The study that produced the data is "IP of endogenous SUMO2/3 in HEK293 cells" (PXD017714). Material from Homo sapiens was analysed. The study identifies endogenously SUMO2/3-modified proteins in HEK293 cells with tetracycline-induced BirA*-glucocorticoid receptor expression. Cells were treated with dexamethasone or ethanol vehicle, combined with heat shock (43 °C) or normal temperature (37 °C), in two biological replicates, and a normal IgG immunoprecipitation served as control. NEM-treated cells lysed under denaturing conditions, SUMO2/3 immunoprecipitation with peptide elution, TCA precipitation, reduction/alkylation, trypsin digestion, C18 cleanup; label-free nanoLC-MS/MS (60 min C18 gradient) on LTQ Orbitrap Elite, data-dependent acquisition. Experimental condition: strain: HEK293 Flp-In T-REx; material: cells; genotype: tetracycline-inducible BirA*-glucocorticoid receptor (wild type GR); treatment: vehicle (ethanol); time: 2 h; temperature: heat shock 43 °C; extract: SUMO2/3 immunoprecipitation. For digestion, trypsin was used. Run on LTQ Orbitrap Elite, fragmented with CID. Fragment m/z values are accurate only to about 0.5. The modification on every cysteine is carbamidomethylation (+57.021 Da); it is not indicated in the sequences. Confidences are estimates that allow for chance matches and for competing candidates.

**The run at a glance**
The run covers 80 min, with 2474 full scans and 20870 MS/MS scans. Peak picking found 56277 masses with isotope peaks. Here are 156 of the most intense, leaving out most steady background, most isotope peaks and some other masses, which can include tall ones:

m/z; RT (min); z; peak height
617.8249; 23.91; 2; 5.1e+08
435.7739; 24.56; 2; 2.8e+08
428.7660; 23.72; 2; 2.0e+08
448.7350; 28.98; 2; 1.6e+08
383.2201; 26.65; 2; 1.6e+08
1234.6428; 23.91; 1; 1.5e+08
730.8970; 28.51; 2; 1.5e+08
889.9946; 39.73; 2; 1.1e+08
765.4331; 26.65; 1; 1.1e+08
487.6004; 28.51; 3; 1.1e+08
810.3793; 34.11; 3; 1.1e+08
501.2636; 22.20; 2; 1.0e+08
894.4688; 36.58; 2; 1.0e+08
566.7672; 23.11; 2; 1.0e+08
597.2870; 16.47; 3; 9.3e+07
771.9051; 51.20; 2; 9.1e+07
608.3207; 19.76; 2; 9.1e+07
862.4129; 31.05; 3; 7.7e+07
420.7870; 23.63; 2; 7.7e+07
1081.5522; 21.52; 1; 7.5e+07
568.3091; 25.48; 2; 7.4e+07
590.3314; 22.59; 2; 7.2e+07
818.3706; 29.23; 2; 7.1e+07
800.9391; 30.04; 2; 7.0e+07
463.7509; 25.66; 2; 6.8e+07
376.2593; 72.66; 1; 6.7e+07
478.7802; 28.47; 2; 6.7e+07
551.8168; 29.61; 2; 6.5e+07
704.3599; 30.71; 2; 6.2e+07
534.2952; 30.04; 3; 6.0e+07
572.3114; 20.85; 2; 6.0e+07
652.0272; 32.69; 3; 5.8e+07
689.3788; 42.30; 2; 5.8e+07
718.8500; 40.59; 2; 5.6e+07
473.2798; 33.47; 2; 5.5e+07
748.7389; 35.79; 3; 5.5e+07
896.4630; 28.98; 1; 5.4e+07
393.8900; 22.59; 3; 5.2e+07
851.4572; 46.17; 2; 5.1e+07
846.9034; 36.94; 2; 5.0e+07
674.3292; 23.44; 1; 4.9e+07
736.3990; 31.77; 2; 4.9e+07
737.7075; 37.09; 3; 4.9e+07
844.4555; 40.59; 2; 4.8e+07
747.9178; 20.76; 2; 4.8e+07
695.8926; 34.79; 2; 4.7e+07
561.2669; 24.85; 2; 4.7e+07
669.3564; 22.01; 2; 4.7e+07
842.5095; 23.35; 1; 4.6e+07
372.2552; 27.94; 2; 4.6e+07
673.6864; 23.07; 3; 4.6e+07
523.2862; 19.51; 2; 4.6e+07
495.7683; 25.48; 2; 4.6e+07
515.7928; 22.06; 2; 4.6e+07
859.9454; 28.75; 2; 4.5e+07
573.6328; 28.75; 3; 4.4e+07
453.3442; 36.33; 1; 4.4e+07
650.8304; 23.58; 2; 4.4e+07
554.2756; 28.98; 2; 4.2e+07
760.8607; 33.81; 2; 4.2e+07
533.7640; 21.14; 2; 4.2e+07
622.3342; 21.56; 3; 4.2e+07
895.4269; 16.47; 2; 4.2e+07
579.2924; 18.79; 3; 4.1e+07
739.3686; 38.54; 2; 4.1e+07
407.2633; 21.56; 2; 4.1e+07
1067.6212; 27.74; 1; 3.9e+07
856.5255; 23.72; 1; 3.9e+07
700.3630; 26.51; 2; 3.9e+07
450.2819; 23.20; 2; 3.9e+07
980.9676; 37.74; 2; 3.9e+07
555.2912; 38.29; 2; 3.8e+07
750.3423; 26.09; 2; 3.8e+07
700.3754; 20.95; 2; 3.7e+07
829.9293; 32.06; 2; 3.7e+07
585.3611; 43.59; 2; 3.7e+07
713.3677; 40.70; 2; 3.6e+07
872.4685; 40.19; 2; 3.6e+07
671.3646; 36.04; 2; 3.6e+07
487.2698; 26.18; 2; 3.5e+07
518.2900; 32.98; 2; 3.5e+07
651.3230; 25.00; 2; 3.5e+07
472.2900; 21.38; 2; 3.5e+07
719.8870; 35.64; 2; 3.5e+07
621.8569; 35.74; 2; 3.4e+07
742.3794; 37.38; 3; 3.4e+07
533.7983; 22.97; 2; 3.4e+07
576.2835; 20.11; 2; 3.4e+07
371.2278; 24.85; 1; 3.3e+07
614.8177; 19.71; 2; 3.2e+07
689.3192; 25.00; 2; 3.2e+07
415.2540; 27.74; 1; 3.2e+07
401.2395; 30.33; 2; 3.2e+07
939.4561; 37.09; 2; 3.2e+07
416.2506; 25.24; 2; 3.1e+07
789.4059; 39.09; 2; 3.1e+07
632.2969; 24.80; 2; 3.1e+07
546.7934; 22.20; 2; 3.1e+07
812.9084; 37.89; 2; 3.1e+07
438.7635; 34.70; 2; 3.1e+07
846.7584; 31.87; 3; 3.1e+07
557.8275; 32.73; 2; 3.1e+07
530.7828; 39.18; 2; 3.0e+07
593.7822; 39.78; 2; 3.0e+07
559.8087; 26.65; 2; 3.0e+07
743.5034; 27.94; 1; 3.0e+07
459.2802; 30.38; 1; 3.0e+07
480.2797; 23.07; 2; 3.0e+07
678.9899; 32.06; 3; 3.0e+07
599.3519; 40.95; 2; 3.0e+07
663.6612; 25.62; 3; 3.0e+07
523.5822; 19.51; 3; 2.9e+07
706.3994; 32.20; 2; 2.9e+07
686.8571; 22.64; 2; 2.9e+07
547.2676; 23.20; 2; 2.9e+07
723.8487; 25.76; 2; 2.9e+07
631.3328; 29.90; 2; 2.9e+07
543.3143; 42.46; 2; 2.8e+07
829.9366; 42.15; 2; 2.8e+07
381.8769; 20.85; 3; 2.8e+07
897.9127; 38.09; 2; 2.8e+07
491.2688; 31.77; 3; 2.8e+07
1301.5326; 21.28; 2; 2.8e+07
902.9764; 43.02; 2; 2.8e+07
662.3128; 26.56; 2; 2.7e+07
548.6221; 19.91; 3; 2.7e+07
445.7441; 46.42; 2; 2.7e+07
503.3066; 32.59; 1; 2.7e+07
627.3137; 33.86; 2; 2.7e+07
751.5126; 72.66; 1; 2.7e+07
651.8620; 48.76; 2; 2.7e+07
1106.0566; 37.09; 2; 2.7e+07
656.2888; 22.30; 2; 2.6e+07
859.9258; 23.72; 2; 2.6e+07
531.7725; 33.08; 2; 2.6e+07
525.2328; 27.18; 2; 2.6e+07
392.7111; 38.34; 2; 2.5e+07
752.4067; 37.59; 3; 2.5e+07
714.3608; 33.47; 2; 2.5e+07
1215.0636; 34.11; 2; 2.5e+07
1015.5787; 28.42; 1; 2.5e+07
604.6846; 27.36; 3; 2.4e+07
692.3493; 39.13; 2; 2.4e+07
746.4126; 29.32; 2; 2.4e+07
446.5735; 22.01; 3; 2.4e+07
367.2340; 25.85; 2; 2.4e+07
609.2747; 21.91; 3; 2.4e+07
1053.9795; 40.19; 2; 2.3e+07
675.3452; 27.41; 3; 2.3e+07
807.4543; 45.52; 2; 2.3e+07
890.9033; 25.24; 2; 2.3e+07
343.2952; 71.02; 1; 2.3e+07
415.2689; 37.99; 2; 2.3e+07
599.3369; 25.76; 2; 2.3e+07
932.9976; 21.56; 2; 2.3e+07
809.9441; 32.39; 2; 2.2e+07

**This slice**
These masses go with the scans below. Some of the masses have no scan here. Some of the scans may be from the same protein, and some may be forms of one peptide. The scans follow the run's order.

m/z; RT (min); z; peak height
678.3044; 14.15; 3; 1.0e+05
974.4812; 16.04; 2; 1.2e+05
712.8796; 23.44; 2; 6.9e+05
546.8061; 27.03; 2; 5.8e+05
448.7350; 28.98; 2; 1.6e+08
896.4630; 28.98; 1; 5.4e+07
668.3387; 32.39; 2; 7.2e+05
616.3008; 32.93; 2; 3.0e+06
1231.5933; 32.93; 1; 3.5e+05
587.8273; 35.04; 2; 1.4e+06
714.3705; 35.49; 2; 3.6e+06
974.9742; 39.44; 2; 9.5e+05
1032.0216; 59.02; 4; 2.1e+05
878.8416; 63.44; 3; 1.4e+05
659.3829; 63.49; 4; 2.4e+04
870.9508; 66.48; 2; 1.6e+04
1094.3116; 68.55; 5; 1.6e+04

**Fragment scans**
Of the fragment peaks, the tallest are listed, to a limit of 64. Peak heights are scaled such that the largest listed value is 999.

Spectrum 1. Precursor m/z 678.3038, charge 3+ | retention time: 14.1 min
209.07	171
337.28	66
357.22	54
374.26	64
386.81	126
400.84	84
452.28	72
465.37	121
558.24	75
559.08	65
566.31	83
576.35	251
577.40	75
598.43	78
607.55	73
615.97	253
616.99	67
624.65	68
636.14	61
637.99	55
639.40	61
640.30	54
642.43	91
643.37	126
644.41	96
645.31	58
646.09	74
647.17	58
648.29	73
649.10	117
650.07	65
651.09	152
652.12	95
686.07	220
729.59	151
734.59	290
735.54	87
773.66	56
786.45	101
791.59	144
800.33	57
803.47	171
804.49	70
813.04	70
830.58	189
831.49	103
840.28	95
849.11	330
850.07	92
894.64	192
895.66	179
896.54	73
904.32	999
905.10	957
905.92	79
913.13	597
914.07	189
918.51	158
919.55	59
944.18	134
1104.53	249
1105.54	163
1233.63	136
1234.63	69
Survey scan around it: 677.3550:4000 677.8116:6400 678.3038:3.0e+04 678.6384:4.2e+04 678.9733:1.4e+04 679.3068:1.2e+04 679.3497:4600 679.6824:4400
Ions assigned: b(2) at 209.07, b(3) at 337.28, y(3)-NH3 at 357.22, y(3) at 374.26, b(7)++ at 400.84, b(4) at 452.28, b(8)++ at 465.37, b(5) at 566.31, y(5) at 576.35, y(5) M+1 at 577.40, b(11)++ at 615.97, y(12)++ at 686.07, b(13)++ at 729.59, y(13)++ at 734.59, y(7)-NH3 at 786.45, y(14)++ at 791.59, b(7) at 800.33, y(7) at 803.47, y(7) M+1 at 804.49, b(15)++ at 830.58, y(15)++ at 849.11, b(16)++ at 894.64, y(16)++ at 913.13, y(8) at 918.51, y(8) M+1 at 919.55, b(17)++ at 944.18, y(10) at 1104.53, y(10) M+1 at 1105.54, y(11) at 1233.63, y(11) M+1 at 1234.63
Best hit: AHQDNPHEGEDQVSDQVK
Certainty: very strong, 99%
Could also be: -
Protein: Max-like protein X (MLX, Q9UH92)

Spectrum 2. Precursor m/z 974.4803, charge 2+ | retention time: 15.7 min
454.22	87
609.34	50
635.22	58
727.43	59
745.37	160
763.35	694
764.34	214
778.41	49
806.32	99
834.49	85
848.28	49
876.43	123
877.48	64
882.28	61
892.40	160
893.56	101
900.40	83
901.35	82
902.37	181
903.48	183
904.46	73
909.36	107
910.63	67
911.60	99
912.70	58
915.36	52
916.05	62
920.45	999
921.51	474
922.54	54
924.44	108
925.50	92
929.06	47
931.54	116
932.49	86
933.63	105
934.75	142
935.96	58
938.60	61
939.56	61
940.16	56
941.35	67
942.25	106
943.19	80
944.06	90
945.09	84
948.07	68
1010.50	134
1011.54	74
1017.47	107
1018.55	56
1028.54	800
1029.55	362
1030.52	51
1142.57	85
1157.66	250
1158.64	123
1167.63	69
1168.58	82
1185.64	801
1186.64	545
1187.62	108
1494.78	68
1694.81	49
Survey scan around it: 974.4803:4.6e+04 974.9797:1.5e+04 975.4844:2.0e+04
Ions assigned: y(7) at 806.32, b(7)-NH3 at 882.28, y(8)-H2O at 902.37, y(8)-NH3 at 903.48, y(8)-NH3 M+1 at 904.46, y(8) at 920.45, y(8) M+1 at 921.51, b(8)-H2O at 1010.50, b(8) at 1028.54, b(8) M+1 at 1029.55, b(9) at 1142.57
Best hit: RRLAWDTENTSEDVQK
Certainty: weak, 60%
Could also be: -
Protein: Nuclear protein MDM1 (MDM1, Q8TC05), if the peptide is right

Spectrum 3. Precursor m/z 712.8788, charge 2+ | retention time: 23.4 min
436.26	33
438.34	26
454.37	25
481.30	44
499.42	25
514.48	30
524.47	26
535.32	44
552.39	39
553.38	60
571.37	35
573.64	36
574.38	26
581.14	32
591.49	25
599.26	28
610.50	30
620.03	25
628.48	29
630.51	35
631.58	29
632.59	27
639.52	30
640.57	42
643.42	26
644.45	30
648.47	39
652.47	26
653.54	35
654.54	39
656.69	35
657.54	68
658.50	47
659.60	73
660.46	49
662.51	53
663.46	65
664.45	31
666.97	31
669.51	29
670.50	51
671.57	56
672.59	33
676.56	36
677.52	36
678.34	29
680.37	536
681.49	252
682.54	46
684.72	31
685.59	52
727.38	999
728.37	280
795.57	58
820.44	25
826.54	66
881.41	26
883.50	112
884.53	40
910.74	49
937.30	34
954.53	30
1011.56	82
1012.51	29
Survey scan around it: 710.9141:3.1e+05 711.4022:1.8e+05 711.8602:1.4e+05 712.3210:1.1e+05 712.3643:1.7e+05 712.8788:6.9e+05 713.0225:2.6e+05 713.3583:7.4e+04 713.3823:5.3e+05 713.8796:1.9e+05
Ions assigned: b(7) at 599.26, b(8)-H2O at 680.37, b(8)-H2O M+1 at 681.49, y(7) at 727.38, y(7) M+1 at 728.37, b(9) at 795.57, y(8) at 826.54, y(9) at 883.50, y(9) M+1 at 884.53, y(10) at 954.53, y(11) at 1011.56, y(11) M+1 at 1012.51
Best hit: AQTLGAGVPPGDSVR
Certainty: very strong, 99%
Could also be: -
Protein: Isoform PML-2 of Protein PML (PML, P29590-8) (or a close relative)

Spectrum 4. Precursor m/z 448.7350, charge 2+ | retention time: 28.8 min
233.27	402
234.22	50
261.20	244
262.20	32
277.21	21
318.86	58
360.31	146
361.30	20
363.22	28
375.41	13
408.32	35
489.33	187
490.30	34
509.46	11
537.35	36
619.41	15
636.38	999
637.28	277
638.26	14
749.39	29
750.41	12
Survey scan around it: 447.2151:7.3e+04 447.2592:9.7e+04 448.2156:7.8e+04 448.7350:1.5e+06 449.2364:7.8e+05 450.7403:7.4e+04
Ions assigned: a(2) at 233.27, b(2) at 261.20, y(5)++ at 318.86, y(3) at 360.31, y(3) M+1 at 361.30, b(3) at 408.32, y(4) at 489.33, y(4) M+1 at 490.30, b(4) at 537.35, y(5) at 636.38, y(5) M+1 at 637.28, y(6) at 749.39, y(6) M+1 at 750.41
Best hit: FLFEGQR
Certainty: very strong, 99%
Could also be: -
Protein: Small ubiquitin-related modifier 1 (SUMO1, P63165) (or a close relative)

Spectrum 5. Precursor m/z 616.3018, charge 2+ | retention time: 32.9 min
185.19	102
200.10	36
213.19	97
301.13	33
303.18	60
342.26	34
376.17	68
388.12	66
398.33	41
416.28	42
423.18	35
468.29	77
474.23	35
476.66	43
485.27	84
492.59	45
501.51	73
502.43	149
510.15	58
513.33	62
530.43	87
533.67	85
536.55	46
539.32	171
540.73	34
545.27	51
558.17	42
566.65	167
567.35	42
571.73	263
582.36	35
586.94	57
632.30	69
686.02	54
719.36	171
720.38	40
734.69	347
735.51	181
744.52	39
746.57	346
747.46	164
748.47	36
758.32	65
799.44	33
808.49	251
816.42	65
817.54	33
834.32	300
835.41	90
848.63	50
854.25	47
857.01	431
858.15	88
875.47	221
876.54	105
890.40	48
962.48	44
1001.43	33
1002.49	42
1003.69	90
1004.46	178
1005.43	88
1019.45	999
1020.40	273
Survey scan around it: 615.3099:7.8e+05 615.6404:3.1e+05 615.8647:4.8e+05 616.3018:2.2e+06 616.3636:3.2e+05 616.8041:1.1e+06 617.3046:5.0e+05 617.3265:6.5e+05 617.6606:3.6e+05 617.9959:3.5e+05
Ions assigned: a(2) at 185.19, b(2) at 213.19, y(2) at 303.18, y(3) at 416.28, a(5) at 485.27, b(5) at 513.33, y(4) at 545.27, y(10)++ at 566.65, b(6)-H2O at 582.36, y(5) at 632.30, y(6) at 719.36, y(6) M+1 at 720.38, b(8)-NH3 at 799.44, y(7) at 834.32, y(7) M+1 at 835.41, y(8) at 962.48, y(9)-H2O at 1001.43, y(9)-NH3 at 1002.49, y(9) at 1019.45, y(9) M+1 at 1020.40
Best hit: VIGQDSSEIHF
Certainty: very strong, 99%
Could also be: -
Protein: Small ubiquitin-related modifier 1 (SUMO1, P63165) (or a close relative)

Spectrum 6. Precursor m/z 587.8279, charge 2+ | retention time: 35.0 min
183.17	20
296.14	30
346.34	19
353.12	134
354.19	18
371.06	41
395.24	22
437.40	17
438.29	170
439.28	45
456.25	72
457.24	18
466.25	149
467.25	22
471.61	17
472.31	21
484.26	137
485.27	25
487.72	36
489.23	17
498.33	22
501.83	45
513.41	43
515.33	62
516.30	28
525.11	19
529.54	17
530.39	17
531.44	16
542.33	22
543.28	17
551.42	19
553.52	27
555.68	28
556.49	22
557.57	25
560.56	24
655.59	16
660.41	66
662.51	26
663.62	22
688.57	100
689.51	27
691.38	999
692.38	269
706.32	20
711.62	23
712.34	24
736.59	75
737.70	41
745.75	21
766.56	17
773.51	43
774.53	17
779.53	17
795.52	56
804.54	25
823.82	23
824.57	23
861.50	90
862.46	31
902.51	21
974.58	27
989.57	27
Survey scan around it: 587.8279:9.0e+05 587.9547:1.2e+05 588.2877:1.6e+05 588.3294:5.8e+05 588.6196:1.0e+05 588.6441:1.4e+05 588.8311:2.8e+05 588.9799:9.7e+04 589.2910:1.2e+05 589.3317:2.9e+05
Ions assigned: b(3)-H2O at 296.14, b(4)-H2O at 353.12, b(4)-H2O M+1 at 354.19, b(4) at 371.06, a(5) at 456.25, b(5)-H2O at 466.25, b(5)-H2O M+1 at 467.25, b(5) at 484.26, b(5) M+1 at 485.27, y(7) at 691.38, y(7) M+1 at 692.38, y(8) at 804.54, y(9) at 861.50, y(9) M+1 at 862.46, y(10) at 974.58
Best hit: EALGIPAAASFK
Certainty: moderate, 80%
Could also be: -
Protein: Bifunctional purine biosynthesis protein ATIC (ATIC, P31939), if the peptide is right

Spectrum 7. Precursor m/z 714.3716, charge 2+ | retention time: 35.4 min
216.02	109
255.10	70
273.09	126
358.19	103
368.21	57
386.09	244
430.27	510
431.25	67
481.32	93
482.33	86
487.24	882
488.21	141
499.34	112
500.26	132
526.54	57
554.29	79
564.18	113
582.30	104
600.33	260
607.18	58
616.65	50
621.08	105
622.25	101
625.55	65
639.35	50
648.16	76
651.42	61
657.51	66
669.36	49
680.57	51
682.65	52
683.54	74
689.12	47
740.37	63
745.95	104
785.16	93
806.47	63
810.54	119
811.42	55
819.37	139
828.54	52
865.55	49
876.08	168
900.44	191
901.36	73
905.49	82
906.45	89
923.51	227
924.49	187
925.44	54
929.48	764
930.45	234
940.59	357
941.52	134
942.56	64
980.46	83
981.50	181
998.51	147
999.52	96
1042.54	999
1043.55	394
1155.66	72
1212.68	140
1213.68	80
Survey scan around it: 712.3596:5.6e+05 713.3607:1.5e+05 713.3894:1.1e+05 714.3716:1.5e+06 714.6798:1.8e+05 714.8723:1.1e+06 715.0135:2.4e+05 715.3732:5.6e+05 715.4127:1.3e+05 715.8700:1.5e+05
Ions assigned: none made
Best hit: no peptide assigned

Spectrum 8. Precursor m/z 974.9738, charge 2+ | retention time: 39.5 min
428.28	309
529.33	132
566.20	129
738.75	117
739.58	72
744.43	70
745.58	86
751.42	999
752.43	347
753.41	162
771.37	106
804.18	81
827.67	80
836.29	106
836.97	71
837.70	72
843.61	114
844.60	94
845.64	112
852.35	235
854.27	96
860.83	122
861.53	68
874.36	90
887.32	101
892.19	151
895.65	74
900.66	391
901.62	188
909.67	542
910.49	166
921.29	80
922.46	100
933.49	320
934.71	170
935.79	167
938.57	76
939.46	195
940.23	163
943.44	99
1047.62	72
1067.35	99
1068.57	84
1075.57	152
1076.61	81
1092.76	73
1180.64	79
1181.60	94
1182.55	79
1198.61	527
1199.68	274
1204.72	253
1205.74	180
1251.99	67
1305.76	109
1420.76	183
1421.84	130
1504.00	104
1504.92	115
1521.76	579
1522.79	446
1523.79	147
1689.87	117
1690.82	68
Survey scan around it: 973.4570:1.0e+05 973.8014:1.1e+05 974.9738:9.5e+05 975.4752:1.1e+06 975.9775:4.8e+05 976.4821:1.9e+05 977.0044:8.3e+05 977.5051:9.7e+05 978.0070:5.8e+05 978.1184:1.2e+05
Ions assigned: y(4) at 428.28, y(5) at 529.33, b(4) at 566.20, b(6) at 751.42, b(6) M+1 at 752.43, b(15)++ at 845.64, y(8) at 874.36, b(16)-H2O++ at 900.66, b(16)++ at 909.67, b(8)-H2O at 943.44, a(9) at 1047.62, b(9) at 1075.57, b(9) M+1 at 1076.61, y(11)-H2O at 1180.64, y(11)-NH3 at 1181.60, y(11)-NH3 M+1 at 1182.55, y(11) at 1198.61, y(11) M+1 at 1199.68, b(10) at 1204.72, b(10) M+1 at 1205.74, b(11) at 1305.76, b(12) at 1420.76, b(12) M+1 at 1421.84, b(13) at 1521.76, b(13) M+1 at 1522.79, b(15) at 1689.87, b(15) M+1 at 1690.82
Best hit: FRFDGQPINETDTPAQL
Certainty: very strong, 99%
Could also be: -
Protein: Small ubiquitin-related modifier 2 (SUMO2, P61956) (or a close relative)

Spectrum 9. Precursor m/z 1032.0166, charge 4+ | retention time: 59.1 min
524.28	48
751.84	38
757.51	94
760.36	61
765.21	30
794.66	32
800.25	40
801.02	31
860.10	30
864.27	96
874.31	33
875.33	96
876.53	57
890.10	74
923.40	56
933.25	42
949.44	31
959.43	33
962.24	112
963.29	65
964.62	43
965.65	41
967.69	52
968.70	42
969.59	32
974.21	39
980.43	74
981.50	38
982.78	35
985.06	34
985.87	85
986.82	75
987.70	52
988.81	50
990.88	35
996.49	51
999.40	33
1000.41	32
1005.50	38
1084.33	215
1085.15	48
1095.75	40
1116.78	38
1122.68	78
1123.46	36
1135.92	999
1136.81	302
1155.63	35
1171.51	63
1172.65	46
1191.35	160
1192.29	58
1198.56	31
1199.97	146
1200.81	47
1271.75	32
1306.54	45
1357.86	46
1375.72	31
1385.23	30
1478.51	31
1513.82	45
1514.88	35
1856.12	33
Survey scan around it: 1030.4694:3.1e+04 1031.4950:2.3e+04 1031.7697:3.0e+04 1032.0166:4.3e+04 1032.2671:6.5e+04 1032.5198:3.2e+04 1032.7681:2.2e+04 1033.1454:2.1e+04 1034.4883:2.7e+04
Ions assigned: y(4) at 524.28, y(21)+++ or b(14)++ at 757.51, b(7) at 760.36, b(16)++ at 864.27, b(8) at 875.33, y(16)++ at 890.10, y(8) at 949.44, y(18)++ at 962.24, y(27)+++ at 985.87, y(19)++ at 1005.50, y(30)+++ at 1084.33, y(21)++ at 1135.92, b(11) at 1171.51, b(11) M+1 at 1172.65, y(22)++ at 1199.97, b(14) at 1513.82, b(14) M+1 at 1514.88
Best hit: ALEAFDLDPAQWGVN[Deamidated]VQPYSGSPANLAVYTALLQPHDR
Certainty: very weak, 35%
Could also be: ALEAFDLDPAQWGVNVQ[Deamidated]PYSGSPANLAVYTALLQPHDR - very weak, 25%; ALEAFDLDPAQWGVNVQPYSGSPANLAVYTALLQPHDR via the M+1 peak - very weak, 10%; ALEAFDLDPAQ[Deamidated]WGVNVQPYSGSPANLAVYTALLQPHDR - very weak, 5%
Protein: Serine hydroxymethyltransferase, mitochondrial (SHMT2, P34897)

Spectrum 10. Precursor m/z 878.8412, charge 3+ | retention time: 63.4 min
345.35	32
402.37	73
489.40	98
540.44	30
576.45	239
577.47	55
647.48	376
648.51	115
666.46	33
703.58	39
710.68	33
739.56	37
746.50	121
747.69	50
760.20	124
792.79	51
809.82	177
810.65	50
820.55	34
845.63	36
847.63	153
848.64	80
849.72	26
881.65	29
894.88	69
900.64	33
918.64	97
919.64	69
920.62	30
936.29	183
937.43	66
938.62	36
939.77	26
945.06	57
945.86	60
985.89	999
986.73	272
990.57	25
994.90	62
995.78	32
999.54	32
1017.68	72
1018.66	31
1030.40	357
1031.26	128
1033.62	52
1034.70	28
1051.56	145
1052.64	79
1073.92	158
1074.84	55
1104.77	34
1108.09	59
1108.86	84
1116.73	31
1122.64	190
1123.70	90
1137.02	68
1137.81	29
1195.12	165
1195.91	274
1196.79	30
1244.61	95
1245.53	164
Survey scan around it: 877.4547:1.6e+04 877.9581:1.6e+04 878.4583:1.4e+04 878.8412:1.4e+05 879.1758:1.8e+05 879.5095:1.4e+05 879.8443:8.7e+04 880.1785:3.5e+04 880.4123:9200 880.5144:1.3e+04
Ions assigned: y(3) at 345.35, y(4) at 402.37, y(5) at 489.40, y(6) at 576.45, y(6) M+1 at 577.47, y(7) at 647.48, y(7) M+1 at 648.51, b(16)++ at 710.68, b(8) at 739.56, y(8) at 746.50, y(8) M+1 at 747.69, b(17)++ at 760.20, y(17)++ at 792.79, b(18)++ at 809.82, y(9) at 847.63, y(9) M+1 at 848.64, b(10) at 881.65, y(10)-H2O at 900.64, y(10) at 918.64, y(10) M+1 at 919.64, b(21)-H2O++ at 936.29, b(22)-H2O++ at 985.89, y(11) at 1017.68, y(11) M+1 at 1018.66, b(23)++ at 1030.40, b(12) at 1051.56, b(12) M+1 at 1052.64, b(24)++ at 1073.92, b(13)-H2O at 1104.77, y(12) at 1116.73, b(13) at 1122.64, b(13) M+1 at 1123.70, b(27)++ at 1195.12, b(28)++ at 1244.61
Best hit: LSTGPALVAAGLAPAEVVVATVASSGVVK
Certainty: very strong, 99%
Could also be: -
Protein: Myocardin-related transcription factor A (MRTFA, Q969V6)

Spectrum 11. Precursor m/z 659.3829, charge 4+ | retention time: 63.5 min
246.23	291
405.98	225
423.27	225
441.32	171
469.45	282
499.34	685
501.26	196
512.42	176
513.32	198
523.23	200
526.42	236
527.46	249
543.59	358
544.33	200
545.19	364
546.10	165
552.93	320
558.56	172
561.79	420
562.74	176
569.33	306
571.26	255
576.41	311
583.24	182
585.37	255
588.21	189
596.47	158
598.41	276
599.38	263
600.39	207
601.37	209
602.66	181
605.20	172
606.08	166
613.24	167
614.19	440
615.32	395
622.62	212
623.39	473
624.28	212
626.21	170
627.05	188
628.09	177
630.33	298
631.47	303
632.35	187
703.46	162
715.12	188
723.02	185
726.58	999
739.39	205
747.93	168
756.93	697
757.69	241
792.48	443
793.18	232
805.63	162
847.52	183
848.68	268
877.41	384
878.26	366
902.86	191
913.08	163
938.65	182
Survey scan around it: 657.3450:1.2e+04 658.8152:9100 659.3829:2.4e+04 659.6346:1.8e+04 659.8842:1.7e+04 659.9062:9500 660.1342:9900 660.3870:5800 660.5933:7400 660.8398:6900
Same neutral mass as scan 10, in a different charge state and at about the same time. The peaks in common include that scan's b(8), y(6), y(9) and y(17)++.
Ions assigned: y(2) at 246.23, b(6) at 527.46, y(6) at 576.41, b(8) at 739.39, y(16)++ at 756.93, y(17)++ at 792.48, y(9) at 847.52, y(19)++ at 877.41, y(20)++ at 913.08, b(11) at 938.65
Best hit: LSTGPALVAAGLAPAEVVVATVASSGVVK
Certainty: strong, 90%
Could also be: -
Protein: Myocardin-related transcription factor A (MRTFA, Q969V6)

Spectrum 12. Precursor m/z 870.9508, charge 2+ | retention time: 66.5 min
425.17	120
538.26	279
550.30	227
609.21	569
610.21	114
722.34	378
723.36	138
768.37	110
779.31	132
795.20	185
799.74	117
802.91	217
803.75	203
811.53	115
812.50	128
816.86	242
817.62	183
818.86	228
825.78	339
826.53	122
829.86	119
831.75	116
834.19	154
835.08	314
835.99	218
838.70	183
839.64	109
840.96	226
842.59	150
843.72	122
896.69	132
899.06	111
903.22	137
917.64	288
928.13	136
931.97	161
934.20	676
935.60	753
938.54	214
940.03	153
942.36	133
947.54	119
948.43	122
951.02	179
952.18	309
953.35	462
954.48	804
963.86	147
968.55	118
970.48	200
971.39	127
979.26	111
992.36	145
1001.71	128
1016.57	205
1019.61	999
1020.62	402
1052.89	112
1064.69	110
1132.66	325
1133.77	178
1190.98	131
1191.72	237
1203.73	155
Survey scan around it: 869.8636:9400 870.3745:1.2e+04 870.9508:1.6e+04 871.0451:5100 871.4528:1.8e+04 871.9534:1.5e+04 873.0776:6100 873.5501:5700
Ions assigned: b(4) at 425.17, b(5) at 538.26, y(4) at 550.30, b(6) at 609.21, b(6) M+1 at 610.21, b(7) at 722.34, b(7) M+1 at 723.36, y(8) at 1019.61, y(8) M+1 at 1020.62, y(9) at 1132.66, y(9) M+1 at 1133.77, b(11) at 1191.72, y(10) at 1203.73
Best hit: [Gln->pyro-Glu]-QTDPLALCPLVDLFR
Certainty: strong, 90%
Could also be: -
Protein: Sex comb on midleg-like protein 1 (SCML1, Q9UN30)

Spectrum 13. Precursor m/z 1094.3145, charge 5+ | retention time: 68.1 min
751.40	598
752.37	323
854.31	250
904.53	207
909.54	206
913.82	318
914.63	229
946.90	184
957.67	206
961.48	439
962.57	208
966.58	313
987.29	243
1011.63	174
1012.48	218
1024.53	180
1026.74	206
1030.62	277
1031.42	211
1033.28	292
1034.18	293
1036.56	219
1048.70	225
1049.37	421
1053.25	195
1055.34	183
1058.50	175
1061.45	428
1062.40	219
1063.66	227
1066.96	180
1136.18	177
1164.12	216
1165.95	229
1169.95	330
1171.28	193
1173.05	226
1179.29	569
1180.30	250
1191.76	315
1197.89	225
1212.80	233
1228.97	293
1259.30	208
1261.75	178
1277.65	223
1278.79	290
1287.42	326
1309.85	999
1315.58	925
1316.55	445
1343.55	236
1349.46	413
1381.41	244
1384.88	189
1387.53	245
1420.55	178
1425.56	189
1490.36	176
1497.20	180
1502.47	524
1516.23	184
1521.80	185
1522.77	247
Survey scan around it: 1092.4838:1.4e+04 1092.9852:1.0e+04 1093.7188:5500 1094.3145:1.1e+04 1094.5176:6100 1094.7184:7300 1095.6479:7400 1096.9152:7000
Ions assigned: none made
Best hit: none found

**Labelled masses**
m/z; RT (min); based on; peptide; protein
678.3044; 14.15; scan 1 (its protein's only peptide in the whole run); AHQDNPHEGEDQVSDQVK; MLX (rests on one peptide)
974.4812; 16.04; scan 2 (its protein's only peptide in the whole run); RRLAWDTENTSEDVQK (uncertain); MDM1, if the peptide is right (rests on one peptide)
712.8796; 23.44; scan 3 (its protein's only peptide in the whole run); AQTLGAGVPPGDSVR; PML (or a close relative) (rests on one peptide)
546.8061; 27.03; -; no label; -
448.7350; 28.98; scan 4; FLFEGQR; SUMO1 (or a close relative)
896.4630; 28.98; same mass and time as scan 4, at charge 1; FLFEGQR; SUMO1 (or a close relative)
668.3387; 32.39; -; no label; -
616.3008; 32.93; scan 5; VIGQDSSEIHF; SUMO1 (or a close relative)
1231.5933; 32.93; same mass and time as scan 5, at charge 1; VIGQDSSEIHF; SUMO1 (or a close relative)
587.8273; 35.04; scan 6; EALGIPAAASFK (uncertain); ATIC, if the peptide is right
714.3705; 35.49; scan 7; no label; -
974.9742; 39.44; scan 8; FRFDGQPINETDTPAQL; SUMO2 (or a close relative)
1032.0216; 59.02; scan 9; ALEAFDLDPAQWGVN[Deamidated]VQPYSGSPANLAVYTALLQPHDR (modification uncertain); SHMT2
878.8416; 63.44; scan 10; LSTGPALVAAGLAPAEVVVATVASSGVVK; MRTFA
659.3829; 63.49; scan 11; LSTGPALVAAGLAPAEVVVATVASSGVVK; MRTFA
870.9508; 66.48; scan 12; [Gln->pyro-Glu]-QTDPLALCPLVDLFR; SCML1
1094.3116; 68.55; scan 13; no label; -

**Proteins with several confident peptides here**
- Scans 4 and 5: 2 peptides of Small ubiquitin-related modifier 1 (SUMO1, P63165). These scans cover residues 26-36 and 64-70 of its 101 residues. Each could also come from a close relative.